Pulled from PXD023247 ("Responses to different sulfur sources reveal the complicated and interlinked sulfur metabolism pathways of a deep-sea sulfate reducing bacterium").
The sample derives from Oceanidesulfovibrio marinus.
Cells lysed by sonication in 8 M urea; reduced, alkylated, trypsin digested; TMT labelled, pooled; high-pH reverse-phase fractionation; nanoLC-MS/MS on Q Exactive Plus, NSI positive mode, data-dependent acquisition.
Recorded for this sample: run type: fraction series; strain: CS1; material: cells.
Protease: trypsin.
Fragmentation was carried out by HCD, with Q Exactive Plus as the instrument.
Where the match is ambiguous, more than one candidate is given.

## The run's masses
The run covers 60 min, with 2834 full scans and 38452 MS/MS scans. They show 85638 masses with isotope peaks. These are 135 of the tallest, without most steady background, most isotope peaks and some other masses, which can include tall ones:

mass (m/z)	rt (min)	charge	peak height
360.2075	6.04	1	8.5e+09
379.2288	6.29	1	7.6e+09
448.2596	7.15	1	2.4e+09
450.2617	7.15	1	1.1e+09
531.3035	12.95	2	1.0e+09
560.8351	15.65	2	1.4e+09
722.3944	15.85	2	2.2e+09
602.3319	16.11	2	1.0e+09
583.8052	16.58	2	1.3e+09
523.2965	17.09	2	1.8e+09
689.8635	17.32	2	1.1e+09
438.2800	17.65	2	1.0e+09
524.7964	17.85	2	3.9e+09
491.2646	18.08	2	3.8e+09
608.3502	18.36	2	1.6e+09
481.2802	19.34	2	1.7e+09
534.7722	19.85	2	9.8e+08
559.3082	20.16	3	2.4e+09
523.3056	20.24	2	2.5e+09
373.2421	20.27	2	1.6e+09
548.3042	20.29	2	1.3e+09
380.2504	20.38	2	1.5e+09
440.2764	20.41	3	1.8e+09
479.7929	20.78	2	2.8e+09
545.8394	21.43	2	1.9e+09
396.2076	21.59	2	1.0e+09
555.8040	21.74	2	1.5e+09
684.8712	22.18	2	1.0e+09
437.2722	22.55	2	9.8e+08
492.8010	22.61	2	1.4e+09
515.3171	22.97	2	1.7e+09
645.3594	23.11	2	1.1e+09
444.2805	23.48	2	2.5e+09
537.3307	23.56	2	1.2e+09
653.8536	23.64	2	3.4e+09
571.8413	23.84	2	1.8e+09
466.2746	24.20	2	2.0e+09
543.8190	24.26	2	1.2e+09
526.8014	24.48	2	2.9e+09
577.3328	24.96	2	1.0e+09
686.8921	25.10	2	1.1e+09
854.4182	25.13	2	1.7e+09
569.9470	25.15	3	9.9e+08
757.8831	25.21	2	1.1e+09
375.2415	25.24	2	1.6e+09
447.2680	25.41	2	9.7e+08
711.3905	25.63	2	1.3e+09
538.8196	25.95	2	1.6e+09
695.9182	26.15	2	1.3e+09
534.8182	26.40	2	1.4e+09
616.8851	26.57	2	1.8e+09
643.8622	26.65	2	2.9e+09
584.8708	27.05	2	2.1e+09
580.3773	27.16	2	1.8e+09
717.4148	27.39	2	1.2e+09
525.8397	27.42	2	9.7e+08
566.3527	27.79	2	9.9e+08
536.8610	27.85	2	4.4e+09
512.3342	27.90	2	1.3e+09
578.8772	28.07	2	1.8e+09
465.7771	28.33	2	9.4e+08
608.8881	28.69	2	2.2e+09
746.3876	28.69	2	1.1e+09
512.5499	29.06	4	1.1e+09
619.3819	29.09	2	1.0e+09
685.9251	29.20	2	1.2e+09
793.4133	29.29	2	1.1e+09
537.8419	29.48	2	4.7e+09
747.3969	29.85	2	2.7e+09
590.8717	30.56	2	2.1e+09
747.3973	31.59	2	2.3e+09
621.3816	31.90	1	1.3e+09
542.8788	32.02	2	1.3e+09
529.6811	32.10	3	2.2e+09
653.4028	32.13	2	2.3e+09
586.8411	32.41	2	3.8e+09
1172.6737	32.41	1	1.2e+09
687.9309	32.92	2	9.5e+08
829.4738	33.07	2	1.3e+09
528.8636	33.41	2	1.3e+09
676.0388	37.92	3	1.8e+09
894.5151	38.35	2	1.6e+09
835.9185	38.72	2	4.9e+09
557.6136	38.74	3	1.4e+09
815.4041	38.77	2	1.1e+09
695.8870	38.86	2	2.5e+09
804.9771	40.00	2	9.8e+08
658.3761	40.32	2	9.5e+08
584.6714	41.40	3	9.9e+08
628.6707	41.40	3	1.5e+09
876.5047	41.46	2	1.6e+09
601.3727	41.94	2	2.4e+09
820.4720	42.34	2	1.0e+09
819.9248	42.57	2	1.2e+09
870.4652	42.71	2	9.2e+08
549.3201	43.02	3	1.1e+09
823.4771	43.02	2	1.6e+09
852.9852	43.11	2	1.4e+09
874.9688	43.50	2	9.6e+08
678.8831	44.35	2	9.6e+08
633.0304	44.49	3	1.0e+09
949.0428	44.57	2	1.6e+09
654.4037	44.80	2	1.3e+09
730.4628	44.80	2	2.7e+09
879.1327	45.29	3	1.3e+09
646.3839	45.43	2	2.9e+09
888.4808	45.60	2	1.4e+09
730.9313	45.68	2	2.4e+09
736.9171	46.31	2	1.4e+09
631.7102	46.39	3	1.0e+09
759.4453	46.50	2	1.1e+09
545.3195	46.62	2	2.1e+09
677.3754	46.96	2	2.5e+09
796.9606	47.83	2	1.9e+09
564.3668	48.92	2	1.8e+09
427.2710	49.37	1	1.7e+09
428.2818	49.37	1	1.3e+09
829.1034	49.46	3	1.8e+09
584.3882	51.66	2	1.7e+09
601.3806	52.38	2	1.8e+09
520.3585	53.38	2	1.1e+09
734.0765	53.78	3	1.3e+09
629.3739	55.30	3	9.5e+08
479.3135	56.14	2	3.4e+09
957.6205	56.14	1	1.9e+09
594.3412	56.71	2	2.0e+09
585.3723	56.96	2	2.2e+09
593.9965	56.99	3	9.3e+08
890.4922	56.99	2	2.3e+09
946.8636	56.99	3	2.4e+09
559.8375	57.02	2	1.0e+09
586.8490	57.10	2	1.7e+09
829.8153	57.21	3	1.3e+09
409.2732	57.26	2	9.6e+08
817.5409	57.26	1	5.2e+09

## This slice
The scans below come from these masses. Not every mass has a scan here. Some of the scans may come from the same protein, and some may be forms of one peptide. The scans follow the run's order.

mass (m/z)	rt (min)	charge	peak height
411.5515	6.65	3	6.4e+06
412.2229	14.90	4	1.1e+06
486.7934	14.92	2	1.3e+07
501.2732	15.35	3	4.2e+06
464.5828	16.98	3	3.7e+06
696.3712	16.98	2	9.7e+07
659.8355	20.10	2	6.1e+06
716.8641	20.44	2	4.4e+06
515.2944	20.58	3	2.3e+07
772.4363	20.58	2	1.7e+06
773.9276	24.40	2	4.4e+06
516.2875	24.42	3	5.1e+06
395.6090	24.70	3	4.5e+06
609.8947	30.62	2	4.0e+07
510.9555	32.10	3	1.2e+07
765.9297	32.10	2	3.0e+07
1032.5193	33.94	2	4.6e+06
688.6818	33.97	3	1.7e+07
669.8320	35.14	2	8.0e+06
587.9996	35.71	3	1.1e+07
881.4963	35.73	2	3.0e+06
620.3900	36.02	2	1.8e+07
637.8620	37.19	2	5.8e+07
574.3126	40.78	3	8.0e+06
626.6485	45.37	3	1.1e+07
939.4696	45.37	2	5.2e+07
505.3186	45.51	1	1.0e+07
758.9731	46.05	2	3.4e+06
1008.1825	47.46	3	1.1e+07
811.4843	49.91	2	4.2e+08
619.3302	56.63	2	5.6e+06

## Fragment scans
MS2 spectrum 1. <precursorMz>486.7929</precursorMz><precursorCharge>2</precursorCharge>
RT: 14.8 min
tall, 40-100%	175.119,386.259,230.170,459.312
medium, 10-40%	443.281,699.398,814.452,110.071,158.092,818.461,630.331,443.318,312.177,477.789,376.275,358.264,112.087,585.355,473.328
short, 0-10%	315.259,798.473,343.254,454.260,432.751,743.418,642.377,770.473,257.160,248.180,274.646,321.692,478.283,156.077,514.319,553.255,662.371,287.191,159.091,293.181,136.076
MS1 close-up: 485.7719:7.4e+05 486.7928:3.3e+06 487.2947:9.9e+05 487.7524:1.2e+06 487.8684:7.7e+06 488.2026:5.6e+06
Ion assignments: 175.119 y1+ +R | 630.331 y7+ | 343.254 b1+ +(tmt)-L | 514.319 b3+ +GN | 585.355 b4+ +A | 642.377 b5+ +G | 699.398 b6+ +G | 798.473 b7+ +V | 158.092 y1-NH3+ | 257.160 y2-NH3+ | 315.259 a1+ | 770.473 a7+ | 477.789 parent-H2O++ | 478.283 parent-NH3++ | 112.087 imm R-NH3 | 230.170 cleaved tag
Best hit: (tmt)-LGNAGGVR
Assignment confidence: confident, 99%
Protein: DUF4115 domain-containing protein (E8L03_04280, A0ABX6NC64)

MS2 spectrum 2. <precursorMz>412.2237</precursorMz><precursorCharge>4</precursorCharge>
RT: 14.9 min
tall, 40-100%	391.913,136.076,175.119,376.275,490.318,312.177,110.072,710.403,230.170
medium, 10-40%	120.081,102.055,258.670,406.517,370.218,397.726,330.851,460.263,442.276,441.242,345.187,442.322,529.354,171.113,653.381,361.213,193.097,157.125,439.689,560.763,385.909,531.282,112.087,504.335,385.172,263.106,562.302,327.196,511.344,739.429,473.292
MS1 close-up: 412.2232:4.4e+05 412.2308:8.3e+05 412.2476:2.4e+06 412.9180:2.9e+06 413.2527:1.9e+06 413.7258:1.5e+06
Ion assignments: -
Best hit: no confident match

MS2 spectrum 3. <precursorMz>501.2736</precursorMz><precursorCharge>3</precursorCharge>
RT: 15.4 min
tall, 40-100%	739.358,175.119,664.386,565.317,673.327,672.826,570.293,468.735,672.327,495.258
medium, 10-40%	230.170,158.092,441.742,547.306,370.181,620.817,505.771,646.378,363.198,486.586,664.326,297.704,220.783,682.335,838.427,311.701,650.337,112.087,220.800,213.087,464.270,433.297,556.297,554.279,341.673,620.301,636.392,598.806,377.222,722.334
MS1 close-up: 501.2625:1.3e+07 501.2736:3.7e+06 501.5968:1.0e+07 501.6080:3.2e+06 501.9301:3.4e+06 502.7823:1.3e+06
Ion assignments: 175.119 y1+ +R | 554.279 y4+ +QNH | 682.335 y6+ +GA | 341.673 y6++ | 739.358 y7+ +G | 370.181 y7++ | 838.427 y8+ +V | 464.270 b2+ +(tmt)-YA | 565.317 b3+ +T | 664.386 b4+ +V | 158.092 y1-NH3+ | 722.334 y7-NH3+ | 547.306 b3-H2O+ | 646.378 b4-H2O+ | 636.392 a4+ | 112.087 imm R-NH3 | 230.170 cleaved tag
Best hit: (tmt)-YATVVGGAQNHR
Assignment confidence: confident, 99%
Protein: nicotinate-nucleotide diphosphorylase (carboxylating) (nadC, A0ABX6ND01)

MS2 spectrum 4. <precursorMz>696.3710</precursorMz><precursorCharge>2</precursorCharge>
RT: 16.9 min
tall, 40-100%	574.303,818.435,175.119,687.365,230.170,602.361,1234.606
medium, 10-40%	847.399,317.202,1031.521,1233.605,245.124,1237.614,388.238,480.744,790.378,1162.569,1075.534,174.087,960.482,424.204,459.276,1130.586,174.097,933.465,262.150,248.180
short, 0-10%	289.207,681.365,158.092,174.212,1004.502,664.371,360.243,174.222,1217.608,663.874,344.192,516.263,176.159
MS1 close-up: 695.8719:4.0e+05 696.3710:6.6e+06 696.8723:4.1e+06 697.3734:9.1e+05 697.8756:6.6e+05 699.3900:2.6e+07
Ion assignments: 175.119 y1+ +R | 262.150 y2+ +S | 602.361 y6+ | 818.435 y8+ +SE | 933.465 y9+ +D | 1004.502 y10+ +A | 1075.534 y11+ +A | 317.202 b1+ +(tmt)-S | 388.238 b2+ +A | 459.276 b3+ +A | 574.303 b4+ +D | 790.378 b6+ +SE | 847.399 b7+ +G | 960.482 b8+ +L | 1031.521 b9+ +A | 1130.586 b10+ +V | 1217.608 b11+ +S | 158.092 y1-NH3+ | 245.124 y2-NH3+ | 344.192 y3-NH3+ | 289.207 a1+ | 360.243 a2+ | 687.365 parent-H2O++ | 230.170 cleaved tag
Best hit: (tmt)-SAADSEGLAVSR
Assignment confidence: confident, 99%
Protein: Methyltransferase (DQK91_09830, A0A6P1ZHY2)

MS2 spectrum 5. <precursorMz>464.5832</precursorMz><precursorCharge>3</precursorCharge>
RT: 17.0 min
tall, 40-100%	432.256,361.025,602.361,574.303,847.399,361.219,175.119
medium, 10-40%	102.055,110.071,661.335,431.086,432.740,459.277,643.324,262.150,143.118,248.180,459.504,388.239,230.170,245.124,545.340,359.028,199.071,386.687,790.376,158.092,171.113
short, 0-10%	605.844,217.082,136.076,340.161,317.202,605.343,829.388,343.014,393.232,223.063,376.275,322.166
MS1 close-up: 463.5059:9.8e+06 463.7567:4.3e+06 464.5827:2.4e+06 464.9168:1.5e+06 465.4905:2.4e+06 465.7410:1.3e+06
The same neutral mass as scan 4, at another charge and at about the same time. Recurring here: scan 4's b2+, b3+, b4+, b6+, b7+, y1+, y2+ and y6+.
Ion assignments: 175.119 y1+ +R | 262.150 y2+ +S | 361.219 y3+ +V | 432.256 y4+ +A | 545.340 y5+ +L | 602.361 y6+ +G | 317.202 b1+ +(tmt)-S | 388.239 b2+ +A | 459.277 b3+ +A | 574.303 b4+ +D | 661.335 b5+ +S | 790.376 b6+ +E | 847.399 b7+ +G | 158.092 y1-NH3+ | 245.124 y2-NH3+ | 643.324 b5-H2O+ | 829.388 b7-H2O+ | 143.118 int(GL-CO) | 171.113 int(GL) | 199.071 int(SE-H2O) | 217.082 int(SE) | 102.055 imm E | 230.170 cleaved tag
Best hit: (tmt)-SAADSEGLAVSR
Assignment confidence: confident, 99%
Protein: Methyltransferase (DQK91_09830, A0A6P1ZHY2)

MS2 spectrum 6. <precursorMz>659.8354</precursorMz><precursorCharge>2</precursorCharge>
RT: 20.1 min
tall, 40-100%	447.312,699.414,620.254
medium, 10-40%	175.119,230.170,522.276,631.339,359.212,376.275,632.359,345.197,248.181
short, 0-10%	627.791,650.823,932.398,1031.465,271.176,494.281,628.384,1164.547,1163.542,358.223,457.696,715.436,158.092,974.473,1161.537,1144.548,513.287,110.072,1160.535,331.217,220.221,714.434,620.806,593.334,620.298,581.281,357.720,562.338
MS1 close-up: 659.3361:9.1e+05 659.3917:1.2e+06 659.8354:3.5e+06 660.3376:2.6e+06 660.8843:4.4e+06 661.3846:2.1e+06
Ion assignments: 175.119 y1+ +R | 699.414 y7+ | 974.473 y9+ +C(cam)D | 345.197 b1+ +(tmt)-D | 620.254 b3+ +C(cam)D | 932.398 b7+ | 1031.465 b8+ +V | 1144.548 b9+ +I | 158.092 y1-NH3+ | 271.176 y2-NH3+ | 650.823 parent-H2O++ | 230.170 cleaved tag
Best hit: (tmt)-DC(cam)DPASGVIR
Assignment confidence: confident, 99%
Protein: Tyrosine recombinase XerC (xerC, A0ABX6NFB1)

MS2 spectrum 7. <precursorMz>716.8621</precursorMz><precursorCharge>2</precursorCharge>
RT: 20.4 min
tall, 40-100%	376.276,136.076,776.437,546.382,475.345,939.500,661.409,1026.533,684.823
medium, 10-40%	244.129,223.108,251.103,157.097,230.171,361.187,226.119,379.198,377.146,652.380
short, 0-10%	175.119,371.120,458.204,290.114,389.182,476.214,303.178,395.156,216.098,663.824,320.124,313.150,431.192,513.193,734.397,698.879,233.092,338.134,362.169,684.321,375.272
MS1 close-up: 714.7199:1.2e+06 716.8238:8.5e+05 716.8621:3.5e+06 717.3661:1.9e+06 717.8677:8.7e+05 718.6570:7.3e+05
Ion assignments: 376.276 y1+ +K(tmt) | 475.345 y2+ +V | 546.382 y3+ +A | 661.409 y4+ +D | 776.437 y5+ +D | 939.500 y6+ +Y | 1026.533 y7+ +S | 157.097 b2+ +VG | 244.129 b3+ +S | 226.119 b3-H2O+ | 389.182 b4-H2O+ | 476.214 b5-H2O+ | 223.108 int(SY-CO) | 233.092 int(SY-H2O) | 251.103 int(SY) | 320.124 int(SYS-H2O) | 338.134 int(SYS) | 395.156 int(GSYS) | 136.076 imm Y | 230.171 cleaved tag
Best hit: VGSYSYDDAVK(tmt)
Assignment confidence: confident, 99%
Protein: Lipoprotein (DQK91_17760, A0A6P1ZCC8)

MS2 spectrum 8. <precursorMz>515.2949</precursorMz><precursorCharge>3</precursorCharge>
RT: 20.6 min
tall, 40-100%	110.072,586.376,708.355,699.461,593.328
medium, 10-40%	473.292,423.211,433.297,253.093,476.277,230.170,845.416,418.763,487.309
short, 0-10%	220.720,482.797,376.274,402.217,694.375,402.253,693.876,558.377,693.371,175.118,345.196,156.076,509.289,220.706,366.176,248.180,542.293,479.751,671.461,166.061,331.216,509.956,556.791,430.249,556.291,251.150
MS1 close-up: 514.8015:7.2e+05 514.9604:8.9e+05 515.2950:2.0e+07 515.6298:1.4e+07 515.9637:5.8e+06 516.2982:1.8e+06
Ion assignments: 376.274 y1+ +K(tmt) | 433.297 y2+ +G | 593.328 y3+ +C(cam) | 708.355 y4+ +D | 845.416 y5+ +H | 423.211 y5++ | 479.751 y6++ +I | 331.216 b1+ +(tmt)-T | 402.253 b2+ +A | 473.292 b3+ +A | 586.376 b4+ +I | 699.461 b5+ +I | 418.763 b6++ +H | 476.277 b7++ +D | 556.291 b8++ +C(cam) | 558.377 a4+ | 671.461 a5+ | 509.289 parent-H2O+++ | 251.150 int(IH) | 253.093 int(HD) | 366.176 int(IHD) | 110.072 imm H | 230.170 cleaved tag | 556.791 b8++ 13C
Best hit: (tmt)-TAAIIHDC(cam)GK(tmt)
Assignment confidence: confident, 99%
Protein: histidine kinase (E8L03_20640, A0ABX6NNA0)

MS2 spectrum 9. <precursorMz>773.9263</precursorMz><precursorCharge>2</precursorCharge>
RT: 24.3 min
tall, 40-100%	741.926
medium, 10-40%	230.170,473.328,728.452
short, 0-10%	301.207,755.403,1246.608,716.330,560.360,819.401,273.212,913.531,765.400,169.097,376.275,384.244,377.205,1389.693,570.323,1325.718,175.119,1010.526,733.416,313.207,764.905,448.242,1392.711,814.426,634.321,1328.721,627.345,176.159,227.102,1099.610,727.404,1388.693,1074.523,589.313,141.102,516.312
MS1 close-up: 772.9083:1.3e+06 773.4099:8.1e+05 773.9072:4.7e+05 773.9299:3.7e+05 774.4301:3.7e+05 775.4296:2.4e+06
Ion assignments: 376.275 y1+ +K(tmt) | 473.328 y2+ +P | 560.360 y3+ +S | 728.452 y5+ +PA | 913.531 y7+ +GQ | 1099.610 y8+ +W | 377.205 b1+ +(tmt)-M(ox) | 448.242 b2+ +A | 634.321 b3+ +W | 819.401 b5+ +GQ | 1074.523 b8+ +PAS | 384.244 b2-CH4SO+ | 570.323 b3-CH4SO+ | 627.345 b4-CH4SO+ | 755.403 b5-CH4SO+ | 1010.526 b8-CH4SO+ | 741.926 parent-CH4SO++ | 230.170 cleaved tag
Best hit: (tmt)-M(ox)AWGQPASPK(tmt)
Assignment confidence: confident, 99%
Protein: NADH-quinone oxidoreductase subunit M (DQK91_03435, A0A6P1ZKV0)

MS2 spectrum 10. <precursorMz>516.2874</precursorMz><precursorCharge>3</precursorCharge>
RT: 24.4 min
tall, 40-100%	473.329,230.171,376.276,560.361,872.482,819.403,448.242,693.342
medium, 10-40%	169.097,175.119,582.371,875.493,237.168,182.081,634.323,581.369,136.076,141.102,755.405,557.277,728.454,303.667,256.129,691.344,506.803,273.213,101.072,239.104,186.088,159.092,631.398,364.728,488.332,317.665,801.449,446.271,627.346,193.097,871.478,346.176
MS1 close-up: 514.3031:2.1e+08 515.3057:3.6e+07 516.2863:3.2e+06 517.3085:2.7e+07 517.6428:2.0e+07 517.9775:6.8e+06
Same neutral mass as scan 9, at another charge and at about the same time. The peaks in common include that scan's b2+, b3+, b5+, y1+, y2+, y3+ and y5+.
Ion assignments: 376.276 y1+ +K(tmt) | 473.329 y2+ +P | 237.168 y2++ | 560.361 y3+ +S | 631.398 y4+ +A | 728.454 y5+ +P | 364.728 y5++ | 448.242 b2+ +(tmt)-M(ox)A | 634.323 b3+ +W | 691.344 b4+ +G | 819.403 b5+ +Q | 627.346 b4-CH4SO+ | 755.405 b5-CH4SO+ | 256.129 int(PAS) | 101.072 imm Q | 159.092 imm W | 230.171 cleaved tag
Best hit: (tmt)-M(ox)AWGQPASPK(tmt)
Assignment confidence: confident, 99%
Protein: NADH-quinone oxidoreductase subunit M (DQK91_03435, A0A6P1ZKV0)

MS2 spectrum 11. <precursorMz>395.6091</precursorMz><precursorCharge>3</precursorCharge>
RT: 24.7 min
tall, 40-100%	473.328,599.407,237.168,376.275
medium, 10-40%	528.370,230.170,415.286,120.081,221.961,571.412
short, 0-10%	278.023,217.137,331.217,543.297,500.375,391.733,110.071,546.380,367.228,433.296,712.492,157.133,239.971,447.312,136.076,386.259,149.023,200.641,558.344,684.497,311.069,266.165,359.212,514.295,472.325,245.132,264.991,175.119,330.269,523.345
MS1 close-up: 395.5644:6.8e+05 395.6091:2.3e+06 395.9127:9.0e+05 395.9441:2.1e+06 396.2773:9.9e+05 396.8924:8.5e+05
Ion assignments: 376.275 y1+ +K(tmt) | 473.328 y2+ +P | 237.168 y2++ | 415.286 b2+ +K(tmt)G | 528.370 b3+ +I | 599.407 b4+ +A | 712.492 b5+ +I | 330.269 a1+ | 500.375 a3+ | 571.412 a4+ | 684.497 a5+ | 230.170 cleaved tag
Best hit: K(tmt)GIAIPK(tmt)
Assignment confidence: likely, 75%
Protein: L-lactate permease (DQK91_10485, A0A6P1ZGV4), if the peptide is right

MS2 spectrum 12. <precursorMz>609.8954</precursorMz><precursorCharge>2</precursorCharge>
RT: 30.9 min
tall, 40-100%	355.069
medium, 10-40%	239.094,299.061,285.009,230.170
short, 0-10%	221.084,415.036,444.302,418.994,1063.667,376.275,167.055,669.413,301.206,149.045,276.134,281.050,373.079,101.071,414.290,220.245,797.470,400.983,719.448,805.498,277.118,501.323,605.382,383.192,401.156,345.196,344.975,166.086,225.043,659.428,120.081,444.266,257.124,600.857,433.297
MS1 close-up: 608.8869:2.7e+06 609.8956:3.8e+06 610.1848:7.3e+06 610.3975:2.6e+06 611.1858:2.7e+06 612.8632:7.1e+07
Ion assignments: -
Best hit: not identified

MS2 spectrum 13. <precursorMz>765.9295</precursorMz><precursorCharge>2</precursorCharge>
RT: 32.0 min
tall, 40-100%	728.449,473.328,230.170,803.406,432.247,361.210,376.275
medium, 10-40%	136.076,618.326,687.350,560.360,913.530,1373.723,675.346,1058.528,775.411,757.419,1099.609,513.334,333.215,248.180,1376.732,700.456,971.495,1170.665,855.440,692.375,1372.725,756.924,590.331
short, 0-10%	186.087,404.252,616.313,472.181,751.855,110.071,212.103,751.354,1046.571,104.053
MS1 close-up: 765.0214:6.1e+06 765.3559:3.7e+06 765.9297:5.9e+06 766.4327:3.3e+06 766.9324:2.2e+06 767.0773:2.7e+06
Compared with scan 9, the neutral mass is about 15.99 Da lighter. Shared peaks include scan 9's y1+, y2+, y3+, y5+, y7+ and y8+. Shifted by that mass: scan 9's b1+ to 361.210, b2+ to 432.247, b3+ to 618.326, b5+ to 803.406, b8+ to 1058.528.
Ion assignments: 376.275 y1+ +K(tmt) | 473.328 y2+ +P | 560.360 y3+ +S | 728.449 y5+ +PA | 913.530 y7+ +GQ | 1099.609 y8+ +W | 361.210 b1+ +(tmt)-M | 432.247 b2+ +A | 618.326 b3+ +W | 675.346 b4+ +G | 803.406 b5+ +Q | 971.495 b7+ +PA | 1058.528 b8+ +S | 333.215 a1+ | 404.252 a2+ | 590.331 a3+ | 775.411 a5+ | 756.924 parent-H2O++ | 757.419 parent-NH3++ | 186.087 int(GQ) | 104.053 imm M | 230.170 cleaved tag
Best hit: (tmt)-MAWGQPASPK(tmt)
Assignment confidence: confident, 99%
Protein: NADH-quinone oxidoreductase subunit M (DQK91_03435, A0A6P1ZKV0)

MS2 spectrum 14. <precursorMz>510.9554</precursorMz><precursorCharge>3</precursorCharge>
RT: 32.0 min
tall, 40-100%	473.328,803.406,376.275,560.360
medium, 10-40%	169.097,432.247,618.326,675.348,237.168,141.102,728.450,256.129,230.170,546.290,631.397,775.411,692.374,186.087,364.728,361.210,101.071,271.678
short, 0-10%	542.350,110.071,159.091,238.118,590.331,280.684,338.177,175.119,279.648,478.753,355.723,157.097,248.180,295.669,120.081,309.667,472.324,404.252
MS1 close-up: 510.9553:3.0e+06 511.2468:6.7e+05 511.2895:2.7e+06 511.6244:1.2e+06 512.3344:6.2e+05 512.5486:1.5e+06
The same neutral mass as scan 13, in a different charge state and at about the same time. Recurring here: scan 13's b2+, b3+, b4+, b5+, y1+, y2+, y3+ and y5+.
Ion assignments: 376.275 y1+ +K(tmt) | 473.328 y2+ +P | 237.168 y2++ | 560.360 y3+ +S | 280.684 y3++ | 631.397 y4+ +A | 728.450 y5+ +P | 364.728 y5++ | 361.210 b1+ +(tmt)-M | 432.247 b2+ +A | 618.326 b3+ +W | 675.348 b4+ +G | 803.406 b5+ +Q | 542.350 y3-H2O+ | 271.678 y3-H2O++ | 355.723 y5-H2O++ | 404.252 a2+ | 590.331 a3+ | 775.411 a5+ | 141.102 int(PA-CO) | 169.097 int(PA) | 186.087 int(GQ) | 238.118 int(PAS-H2O) | 256.129 int(PAS) | 101.071 imm Q | 159.091 imm W | 230.170 cleaved tag
Best hit: (tmt)-MAWGQPASPK(tmt)
Assignment confidence: confident, 99%
Protein: NADH-quinone oxidoreductase subunit M (DQK91_03435, A0A6P1ZKV0)

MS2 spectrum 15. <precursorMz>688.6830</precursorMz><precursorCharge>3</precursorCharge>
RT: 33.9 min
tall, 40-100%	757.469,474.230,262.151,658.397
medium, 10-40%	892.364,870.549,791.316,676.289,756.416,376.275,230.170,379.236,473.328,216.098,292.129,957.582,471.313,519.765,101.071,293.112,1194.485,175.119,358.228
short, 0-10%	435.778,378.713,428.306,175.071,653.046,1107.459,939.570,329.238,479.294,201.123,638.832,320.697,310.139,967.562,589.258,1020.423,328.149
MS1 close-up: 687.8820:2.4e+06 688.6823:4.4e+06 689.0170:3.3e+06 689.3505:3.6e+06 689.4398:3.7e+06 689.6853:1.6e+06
Ion assignments: 175.119 y1+ +R | 262.151 y2+ +S | 474.230 y4+ +PD | 589.258 y5+ +D | 676.289 y6+ +S | 791.316 y7+ +D | 892.364 y8+ +T | 1020.423 y9+ +Q | 1107.459 y10+ +S | 1194.485 y11+ +S | 329.238 b1+ +(tmt)-V | 428.306 b2+ +V | 658.397 b4+ +TE | 757.469 b5+ +V | 870.549 b6+ +L | 957.582 b7+ +S | 939.570 b7-H2O+ | 175.071 int(SS) | 201.123 int(VT) | 216.098 int(SQ) | 101.071 imm Q | 230.170 cleaved tag
Best hit: (tmt)-VVTEVLSSQTDSDPDSR
Assignment confidence: confident, 99%
Protein: Uncharacterized protein (E8L03_19115, A0ABX6NJP5)

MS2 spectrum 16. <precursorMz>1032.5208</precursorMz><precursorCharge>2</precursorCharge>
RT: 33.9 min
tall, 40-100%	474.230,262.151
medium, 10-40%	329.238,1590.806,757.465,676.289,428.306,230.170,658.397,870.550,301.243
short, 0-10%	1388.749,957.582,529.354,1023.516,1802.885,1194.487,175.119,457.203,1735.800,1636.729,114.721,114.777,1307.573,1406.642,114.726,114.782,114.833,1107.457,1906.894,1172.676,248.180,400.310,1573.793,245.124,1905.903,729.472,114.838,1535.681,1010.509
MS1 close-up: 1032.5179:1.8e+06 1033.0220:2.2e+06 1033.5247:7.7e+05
The same neutral mass as scan 15, in a different charge state and at about the same time. Recurring here: that scan's b6+, b7+, y1+, y2+, y4+, y6+, y10+ and y11+.
Ion assignments: 175.119 y1+ +R | 262.151 y2+ +S | 474.230 y4+ +PD | 676.289 y6+ +SD | 1107.457 y10+ | 1194.487 y11+ +S | 1307.573 y12+ +L | 1406.642 y13+ +V | 1535.681 y14+ +E | 1636.729 y15+ +T | 1735.800 y16+ +V | 329.238 b1+ +(tmt)-V | 428.306 b2+ +V | 529.354 b3+ +T | 658.397 b4+ +E | 757.465 b5+ +V | 870.550 b6+ +L | 957.582 b7+ +S | 1172.676 b9+ +SQ | 1388.749 b11+ +TD | 1590.806 b13+ +SD | 1802.885 b15+ +PD | 245.124 y2-NH3+ | 457.203 y4-NH3+ | 301.243 a1+ | 400.310 a2+ | 729.472 a5+ | 1023.516 parent-H2O++ | 230.170 cleaved tag
Best hit: (tmt)-VVTEVLSSQTDSDPDSR
Assignment confidence: confident, 99%
Protein: Uncharacterized protein (E8L03_19115, A0ABX6NJP5)

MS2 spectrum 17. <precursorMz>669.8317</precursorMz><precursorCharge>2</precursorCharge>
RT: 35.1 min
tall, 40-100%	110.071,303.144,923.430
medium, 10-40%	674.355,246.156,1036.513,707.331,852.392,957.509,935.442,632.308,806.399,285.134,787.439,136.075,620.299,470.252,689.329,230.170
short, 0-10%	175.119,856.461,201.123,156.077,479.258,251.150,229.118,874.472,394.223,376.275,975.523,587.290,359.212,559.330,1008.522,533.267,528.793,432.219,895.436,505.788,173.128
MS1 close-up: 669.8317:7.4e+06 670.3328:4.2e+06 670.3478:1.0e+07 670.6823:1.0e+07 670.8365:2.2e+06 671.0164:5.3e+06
Ion assignments: 303.144 y2+ +HF | 359.212 b1+ +(tmt)-E | 632.308 b4+ +TGD | 689.329 b5+ +G | 852.392 b6+ +Y | 923.430 b7+ +A | 1036.513 b8+ +I | 587.290 b9++ +H | 285.134 y2-H2O+ | 895.436 a7+ | 1008.522 a8+ | 251.150 int(IH) | 110.071 imm H | 136.075 imm Y | 230.170 cleaved tag
Best hit: (tmt)-ETGDGYAIHF
Assignment confidence: confident, 99%
Protein: Uncharacterized protein (DQK91_03240, A0A6P1ZKS8)

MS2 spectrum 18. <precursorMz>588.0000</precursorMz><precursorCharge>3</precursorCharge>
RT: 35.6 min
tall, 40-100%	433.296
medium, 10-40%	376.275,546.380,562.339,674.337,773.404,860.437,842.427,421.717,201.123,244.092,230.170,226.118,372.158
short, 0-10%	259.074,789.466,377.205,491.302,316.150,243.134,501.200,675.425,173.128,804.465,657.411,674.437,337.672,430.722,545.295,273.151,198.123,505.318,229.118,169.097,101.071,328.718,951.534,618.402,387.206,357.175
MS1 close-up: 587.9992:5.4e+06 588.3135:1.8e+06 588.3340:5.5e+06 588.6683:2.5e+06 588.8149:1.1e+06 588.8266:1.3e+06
Ion assignments: 376.275 y1+ +K(tmt) | 433.296 y2+ +G | 546.380 y3+ +L | 674.437 y4+ +Q | 789.466 y5+ +D | 377.205 b1+ +(tmt)-M(ox) | 545.295 b3+ +PA | 674.337 b4+ +E | 773.404 b5+ +V | 860.437 b6+ +S | 657.411 y4-NH3+ | 842.427 b6-H2O+ | 169.097 int(PA) | 173.128 int(SI-CO) | 201.123 int(SI) | 229.118 int(EV) | 244.092 int(DQ) | 316.150 int(EVS) | 357.175 int(IDQ) | 101.071 imm Q | 230.170 cleaved tag
Best hit: (tmt)-M(ox)PAEVSIDQLGK(tmt)
Assignment confidence: confident, 99%
Protein: NADH-quinone oxidoreductase subunit J (DQK91_03460, A0A6P1ZKW5)

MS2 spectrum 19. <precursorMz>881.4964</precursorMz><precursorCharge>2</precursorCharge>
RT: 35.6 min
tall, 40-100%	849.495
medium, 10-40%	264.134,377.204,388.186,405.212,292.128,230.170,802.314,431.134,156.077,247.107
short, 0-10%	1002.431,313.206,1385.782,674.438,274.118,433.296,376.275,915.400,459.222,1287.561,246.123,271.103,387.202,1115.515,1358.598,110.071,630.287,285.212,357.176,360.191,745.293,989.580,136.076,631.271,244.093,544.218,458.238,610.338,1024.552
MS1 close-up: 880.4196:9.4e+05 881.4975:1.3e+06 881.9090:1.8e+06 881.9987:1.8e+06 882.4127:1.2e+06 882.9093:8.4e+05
Same neutral mass as scan 18, at another charge and at about the same time. Recurring here: that scan's b1+, y1+, y2+ and y4+.
Ion assignments: 376.275 y1+ +K(tmt) | 433.296 y2+ +G | 674.438 y4+ +QL | 989.580 y7+ +SID | 1385.782 y11+ | 377.204 b1+ +(tmt)-M(ox) | 610.338 b4-CH4SO+ | 1024.552 b8-CH4SO+ | 849.495 parent-CH4SO++ | 230.170 cleaved tag
Best hit: (tmt)-M(ox)PAEVSIDQLGK(tmt)
Assignment confidence: probable, 90%
Protein: NADH-quinone oxidoreductase subunit J (DQK91_03460, A0A6P1ZKW5)

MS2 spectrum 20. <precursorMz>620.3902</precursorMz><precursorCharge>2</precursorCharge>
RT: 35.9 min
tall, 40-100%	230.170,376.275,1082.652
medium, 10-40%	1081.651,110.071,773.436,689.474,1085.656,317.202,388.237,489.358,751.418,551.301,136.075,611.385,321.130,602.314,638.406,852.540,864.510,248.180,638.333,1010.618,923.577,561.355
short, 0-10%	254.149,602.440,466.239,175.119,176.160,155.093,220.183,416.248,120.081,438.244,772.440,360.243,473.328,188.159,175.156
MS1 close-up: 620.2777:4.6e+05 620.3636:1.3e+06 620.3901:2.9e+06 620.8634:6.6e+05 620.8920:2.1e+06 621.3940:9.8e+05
Ion assignments: 376.275 y1+ +K(tmt) | 489.358 y2+ +L | 602.440 y3+ +L | 689.474 y4+ +S | 852.540 y5+ +Y | 923.577 y6+ +A | 317.202 b1+ +(tmt)-S | 388.237 b2+ +A | 551.301 b3+ +Y | 638.333 b4+ +S | 751.418 b5+ +L | 360.243 a2+ | 611.385 parent-H2O++ | 136.075 imm Y | 230.170 cleaved tag
Best hit: (tmt)-SAYSLLK(tmt)
Assignment confidence: confident, 99%
Protein: Cardiolipin synthase (cls, A0A6P1ZC37)

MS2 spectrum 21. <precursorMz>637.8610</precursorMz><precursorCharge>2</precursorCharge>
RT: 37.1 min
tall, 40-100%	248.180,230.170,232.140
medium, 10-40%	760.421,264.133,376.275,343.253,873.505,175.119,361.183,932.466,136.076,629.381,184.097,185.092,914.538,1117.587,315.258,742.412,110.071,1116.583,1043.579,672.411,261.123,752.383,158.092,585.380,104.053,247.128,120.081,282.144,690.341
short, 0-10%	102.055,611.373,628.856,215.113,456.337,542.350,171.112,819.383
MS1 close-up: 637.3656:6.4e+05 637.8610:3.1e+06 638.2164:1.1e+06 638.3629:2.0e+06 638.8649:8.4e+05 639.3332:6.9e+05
Ion assignments: 175.119 y1+ +R | 232.140 y2+ +G | 361.183 y3+ +E | 690.341 y6+ +SIE | 819.383 y7+ +E | 932.466 y8+ +L | 343.253 b1+ +(tmt)-I | 456.337 b2+ +L | 585.380 b3+ +E | 672.411 b4+ +S | 914.538 b6+ +IE | 1043.579 b7+ +E | 158.092 y1-NH3+ | 215.113 y2-NH3+ | 315.258 a1+ | 628.856 parent-H2O++ | 102.055 imm E | 230.170 cleaved tag
Best hit: (tmt)-ILESIEEGR
Assignment confidence: confident, 99%
Protein: DUF4115 domain-containing protein (E8L03_04280, A0ABX6NC64)

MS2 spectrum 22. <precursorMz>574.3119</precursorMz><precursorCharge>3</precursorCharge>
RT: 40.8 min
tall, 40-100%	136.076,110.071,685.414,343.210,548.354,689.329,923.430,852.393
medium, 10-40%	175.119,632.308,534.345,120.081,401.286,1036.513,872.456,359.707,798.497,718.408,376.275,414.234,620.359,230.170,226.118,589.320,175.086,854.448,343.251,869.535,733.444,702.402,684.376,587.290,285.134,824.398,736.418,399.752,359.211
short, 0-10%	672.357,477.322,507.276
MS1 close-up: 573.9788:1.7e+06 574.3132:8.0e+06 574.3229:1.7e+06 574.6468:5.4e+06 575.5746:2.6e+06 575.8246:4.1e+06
Relative to scan 17, the neutral mass is about 382.27 Da heavier. Shared peaks include scan 17's b1+, b4+, b5+, b6+, b7+, b8+ and b9++. Moved by the same mass: scan 17's y2+ to 685.414 (y5+ here).
Ion assignments: 175.119 y1+ +R | 401.286 y3+ +LI | 548.354 y4+ +F | 685.414 y5+ +H | 343.210 y5++ | 798.497 y6+ +I | 399.752 y6++ | 869.535 y7+ +A | 359.211 b1+ +(tmt)-E | 632.308 b4+ +TGD | 689.329 b5+ +G | 852.393 b6+ +Y | 923.430 b7+ +A | 1036.513 b8+ +I | 587.290 b9++ +H | 824.398 a6+ | 285.134 int(HF) | 110.071 imm H | 120.081 imm F | 136.076 imm Y | 230.170 cleaved tag
Best hit: (tmt)-ETGDGYAIHFLIR
Assignment confidence: confident, 99%
Protein: Uncharacterized protein (DQK91_03240, A0A6P1ZKS8)

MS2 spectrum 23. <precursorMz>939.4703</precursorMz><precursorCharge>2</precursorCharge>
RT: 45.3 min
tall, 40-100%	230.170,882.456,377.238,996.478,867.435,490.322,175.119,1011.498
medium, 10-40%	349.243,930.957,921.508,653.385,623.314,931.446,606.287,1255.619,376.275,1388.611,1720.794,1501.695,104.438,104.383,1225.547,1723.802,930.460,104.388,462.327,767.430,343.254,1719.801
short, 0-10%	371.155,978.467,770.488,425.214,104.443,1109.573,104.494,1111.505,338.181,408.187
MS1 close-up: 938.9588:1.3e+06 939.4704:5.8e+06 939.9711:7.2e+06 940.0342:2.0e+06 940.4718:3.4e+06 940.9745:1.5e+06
Ion assignments: 175.119 y1+ +R | 338.181 y2+ +Y | 425.214 y3+ +S | 623.314 y5+ +PT | 867.435 y7+ +PF | 996.478 y8+ +E | 1111.505 y9+ +D | 1225.547 y10+ +N | 1388.611 y11+ +Y | 1501.695 y12+ +L | 377.238 b1+ +(tmt)-F | 490.322 b2+ +L | 653.385 b3+ +Y | 767.430 b4+ +N | 882.456 b5+ +D | 1011.498 b6+ +E | 1255.619 b8+ +PF | 408.187 y3-NH3+ | 606.287 y5-NH3+ | 978.467 y8-H2O+ | 349.243 a1+ | 462.327 a2+ | 930.460 parent-H2O++ | 930.957 parent-NH3++ | 230.170 cleaved tag
Best hit: (tmt)-FLYNDEPFPTSYR
Assignment confidence: confident, 99%
Protein: DUF4115 domain-containing protein (E8L03_04280, A0ABX6NC64)

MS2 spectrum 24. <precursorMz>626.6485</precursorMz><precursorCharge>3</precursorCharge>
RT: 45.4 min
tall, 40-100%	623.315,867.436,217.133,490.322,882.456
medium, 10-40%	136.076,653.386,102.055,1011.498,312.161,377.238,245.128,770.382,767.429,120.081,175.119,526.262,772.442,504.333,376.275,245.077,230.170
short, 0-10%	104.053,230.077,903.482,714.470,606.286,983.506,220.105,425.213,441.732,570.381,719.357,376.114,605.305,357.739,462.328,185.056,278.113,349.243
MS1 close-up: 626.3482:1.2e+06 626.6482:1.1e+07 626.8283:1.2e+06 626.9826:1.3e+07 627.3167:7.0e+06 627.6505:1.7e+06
Same neutral mass as scan 23, in a different charge state and at about the same time. Shared peaks include that scan's b3+, b4+, b5+, b6+, y1+, y3+, y5+ and y7+.
Ion assignments: 175.119 y1+ +R | 425.213 y3+ +SY | 526.262 y4+ +T | 623.315 y5+ +P | 312.161 y5++ | 770.382 y6+ +F | 867.436 y7+ +P | 377.238 b1+ +(tmt)-F | 490.322 b2+ +L | 653.386 b3+ +Y | 767.429 b4+ +N | 882.456 b5+ +D | 1011.498 b6+ +E | 605.305 y5-H2O+ | 606.286 y5-NH3+ | 349.243 a1+ | 462.328 a2+ | 983.506 a6+ | 217.133 int(PF-CO) | 230.077 int(ND) | 245.077 int(DE) | 245.128 int(PF) | 278.113 int(YN) | 102.055 imm E | 120.081 imm F | 136.076 imm Y | 230.170 cleaved tag
Best hit: (tmt)-FLYNDEPFPTSYR
Assignment confidence: confident, 99%
Protein: DUF4115 domain-containing protein (E8L03_04280, A0ABX6NC64)

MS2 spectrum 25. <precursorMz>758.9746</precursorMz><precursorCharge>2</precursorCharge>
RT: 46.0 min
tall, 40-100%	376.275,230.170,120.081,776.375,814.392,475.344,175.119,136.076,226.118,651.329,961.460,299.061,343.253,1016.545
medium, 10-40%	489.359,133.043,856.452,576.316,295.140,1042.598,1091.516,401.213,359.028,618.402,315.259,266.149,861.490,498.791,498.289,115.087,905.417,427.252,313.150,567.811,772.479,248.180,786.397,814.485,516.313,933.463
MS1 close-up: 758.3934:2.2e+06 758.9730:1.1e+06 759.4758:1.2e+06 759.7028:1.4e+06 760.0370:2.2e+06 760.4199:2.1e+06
Ion assignments: 376.275 y1+ +K(tmt) | 475.344 y2+ +V | 343.253 b1+ +(tmt)-I | 814.485 b6+ | 1042.598 b8+ +LD | 315.259 a1+ | 230.170 cleaved tag
Best hit: (tmt)-ISEALALDVK(tmt)
Assignment confidence: probable, 90%
Protein: Tyrosine recombinase XerC (xerC, A0ABX6NFB1)
Probably co-isolated: (tmt)-GNSYYFPQSVEPMFPER [z=3] - 175.119 y1+ | 401.213 y3+ | 651.329 b4+ | 776.375 y6+ | 814.392 b5+ | 905.417 y7+ | 961.460 b6+ | 1091.516 y9+

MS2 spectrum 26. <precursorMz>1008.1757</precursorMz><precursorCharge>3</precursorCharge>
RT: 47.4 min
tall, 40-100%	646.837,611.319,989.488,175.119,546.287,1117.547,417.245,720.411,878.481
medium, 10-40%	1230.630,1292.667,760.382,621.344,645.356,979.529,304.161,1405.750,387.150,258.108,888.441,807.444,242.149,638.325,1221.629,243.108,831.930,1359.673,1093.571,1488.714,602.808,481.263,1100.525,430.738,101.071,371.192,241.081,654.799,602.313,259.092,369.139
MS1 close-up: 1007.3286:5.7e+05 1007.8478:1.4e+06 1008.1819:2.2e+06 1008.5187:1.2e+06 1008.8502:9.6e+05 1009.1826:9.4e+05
Ion assignments: 175.119 y1+ +R | 304.161 y2+ +E | 417.245 y3+ +L | 546.287 y4+ +E | 645.356 y5+ +V | 760.382 y6+ +D | 888.441 y7+ +Q | 989.488 y8+ +T | 1117.547 y9+ +Q | 1230.630 y10+ +I | 1359.673 y11+ +E | 1488.714 y12+ +E | 621.344 b3+ +(tmt)-YLD | 720.411 b4+ +V | 807.444 b5+ +S | 878.481 b6+ +A | 979.529 b7+ +T | 1093.571 b8+ +N | 1221.629 b9+ +Q | 1292.667 b10+ +A | 1405.750 b11+ +L | 1100.525 y9-NH3+ | 241.081 int(EE-H2O) | 242.149 int(LQ) | 243.108 int(NQ) | 258.108 int(QE) | 259.092 int(EE) | 369.139 int(QEE-H2O) | 371.192 int(LQE) | 387.150 int(QEE) | 101.071 imm Q
Best hit: (tmt)-YLDVSATNQALQEEIQTQDVELER at M+1
Assignment confidence: possible, 60%
Alternatives: (tmt)-YLDVSATNQALQ(deam)EEIQTQDVELER [unlikely, 30%]
Either deamidation, or the instrument picked a heavier isotope.
Protein: Uncharacterized protein (DQK91_03240, A0A6P1ZKS8)

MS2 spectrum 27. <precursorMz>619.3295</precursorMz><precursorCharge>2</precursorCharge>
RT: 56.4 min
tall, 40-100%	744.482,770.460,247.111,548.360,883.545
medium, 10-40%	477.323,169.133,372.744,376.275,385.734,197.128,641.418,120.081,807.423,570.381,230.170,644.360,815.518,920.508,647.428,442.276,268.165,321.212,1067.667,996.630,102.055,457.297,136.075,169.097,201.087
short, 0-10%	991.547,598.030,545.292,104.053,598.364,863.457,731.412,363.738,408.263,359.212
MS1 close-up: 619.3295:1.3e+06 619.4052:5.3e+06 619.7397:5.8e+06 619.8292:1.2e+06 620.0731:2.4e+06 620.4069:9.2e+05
Ion assignments: 247.111 y2+ +PM | 359.212 b1+ +(tmt)-E | 545.292 b2+ +W | 644.360 b3+ +V | 807.423 b4+ +Y | 920.508 b5+ +L | 991.547 b6+ +A | 102.055 imm E | 104.053 imm M | 136.075 imm Y | 230.170 cleaved tag
Best hit: (tmt)-EWVYLAPM
Assignment confidence: confident, 99%
Protein: NADH-quinone oxidoreductase subunit M (DQK91_03435, A0A6P1ZKV0)

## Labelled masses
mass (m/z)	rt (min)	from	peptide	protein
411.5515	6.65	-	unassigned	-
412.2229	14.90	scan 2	unassigned	-
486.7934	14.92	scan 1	(tmt)-LGNAGGVR	DUF4115 domain-containing protein (A0ABX6NC64)
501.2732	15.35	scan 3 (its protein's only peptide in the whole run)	(tmt)-YATVVGGAQNHR	nadC (rests on one peptide)
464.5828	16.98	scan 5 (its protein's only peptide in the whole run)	(tmt)-SAADSEGLAVSR	Methyltransferase (A0A6P1ZHY2) (rests on one peptide)
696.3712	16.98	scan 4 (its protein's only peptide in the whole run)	(tmt)-SAADSEGLAVSR	Methyltransferase (A0A6P1ZHY2) (rests on one peptide)
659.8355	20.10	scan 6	(tmt)-DC(cam)DPASGVIR	xerC
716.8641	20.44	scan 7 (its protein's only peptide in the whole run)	VGSYSYDDAVK(tmt)	Lipoprotein (A0A6P1ZCC8) (rests on one peptide)
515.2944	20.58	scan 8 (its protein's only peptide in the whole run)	(tmt)-TAAIIHDC(cam)GK(tmt)	histidine kinase (A0ABX6NNA0) (rests on one peptide)
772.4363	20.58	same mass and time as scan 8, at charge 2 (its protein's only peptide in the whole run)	(tmt)-TAAIIHDC(cam)GK(tmt)	histidine kinase (A0ABX6NNA0) (rests on one peptide)
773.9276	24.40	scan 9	(tmt)-M(ox)AWGQPASPK(tmt)	NADH-quinone oxidoreductase subunit M (A0A6P1ZKV0)
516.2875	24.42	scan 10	(tmt)-M(ox)AWGQPASPK(tmt)	NADH-quinone oxidoreductase subunit M (A0A6P1ZKV0)
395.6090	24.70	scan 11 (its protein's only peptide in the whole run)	K(tmt)GIAIPK(tmt) (uncertain)	L-lactate permease (A0A6P1ZGV4), if the peptide is right (rests on one peptide)
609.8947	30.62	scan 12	unassigned	-
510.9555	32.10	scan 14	(tmt)-MAWGQPASPK(tmt)	NADH-quinone oxidoreductase subunit M (A0A6P1ZKV0)
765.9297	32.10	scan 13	(tmt)-MAWGQPASPK(tmt)	NADH-quinone oxidoreductase subunit M (A0A6P1ZKV0)
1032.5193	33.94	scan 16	(tmt)-VVTEVLSSQTDSDPDSR	Uncharacterized protein (A0ABX6NJP5)
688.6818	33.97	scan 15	(tmt)-VVTEVLSSQTDSDPDSR	Uncharacterized protein (A0ABX6NJP5)
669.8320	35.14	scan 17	(tmt)-ETGDGYAIHF	Uncharacterized protein (A0A6P1ZKS8)
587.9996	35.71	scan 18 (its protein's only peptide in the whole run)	(tmt)-M(ox)PAEVSIDQLGK(tmt)	NADH-quinone oxidoreductase subunit J (A0A6P1ZKW5) (rests on one peptide)
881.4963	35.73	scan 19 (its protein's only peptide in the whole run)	(tmt)-M(ox)PAEVSIDQLGK(tmt)	NADH-quinone oxidoreductase subunit J (A0A6P1ZKW5) (rests on one peptide)
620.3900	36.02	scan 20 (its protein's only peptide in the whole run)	(tmt)-SAYSLLK(tmt)	cls (rests on one peptide)
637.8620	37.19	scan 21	(tmt)-ILESIEEGR	DUF4115 domain-containing protein (A0ABX6NC64)
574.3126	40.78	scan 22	(tmt)-ETGDGYAIHFLIR	Uncharacterized protein (A0A6P1ZKS8)
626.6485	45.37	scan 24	(tmt)-FLYNDEPFPTSYR	DUF4115 domain-containing protein (A0ABX6NC64)
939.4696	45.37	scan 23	(tmt)-FLYNDEPFPTSYR	DUF4115 domain-containing protein (A0ABX6NC64)
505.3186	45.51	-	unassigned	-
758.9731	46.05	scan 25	(tmt)-ISEALALDVK(tmt)	xerC
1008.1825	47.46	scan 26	(tmt)-YLDVSATNQALQEEIQTQDVELER at M+1 (uncertain)	Uncharacterized protein (A0A6P1ZKS8)
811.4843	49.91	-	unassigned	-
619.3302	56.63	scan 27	(tmt)-EWVYLAPM	NADH-quinone oxidoreductase subunit M (A0A6P1ZKV0)

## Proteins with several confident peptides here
- Scans 1, 21, 23 and 24: 3 peptides of DUF4115 domain-containing protein (E8L03_04280, A0ABX6NC64). These scans cover residues 34-42 and 331-351 of its 365 residues.
- Scans 6 and 25: 2 peptides of Tyrosine recombinase XerC (xerC, A0ABX6NFB1). These scans cover residues 166-185 of its 323 residues.
- Scans 9, 10, 13, 14 and 27: 2 peptides of NADH-quinone oxidoreductase subunit M (DQK91_03435, A0A6P1ZKV0). These scans cover residues 431-440 and 451-458 of its 534 residues.
- Scans 17, 22 and 26: 3 peptides of Uncharacterized protein (DQK91_03240, A0A6P1ZKS8). These scans cover residues 55-78 and 172-184 of its 270 residues.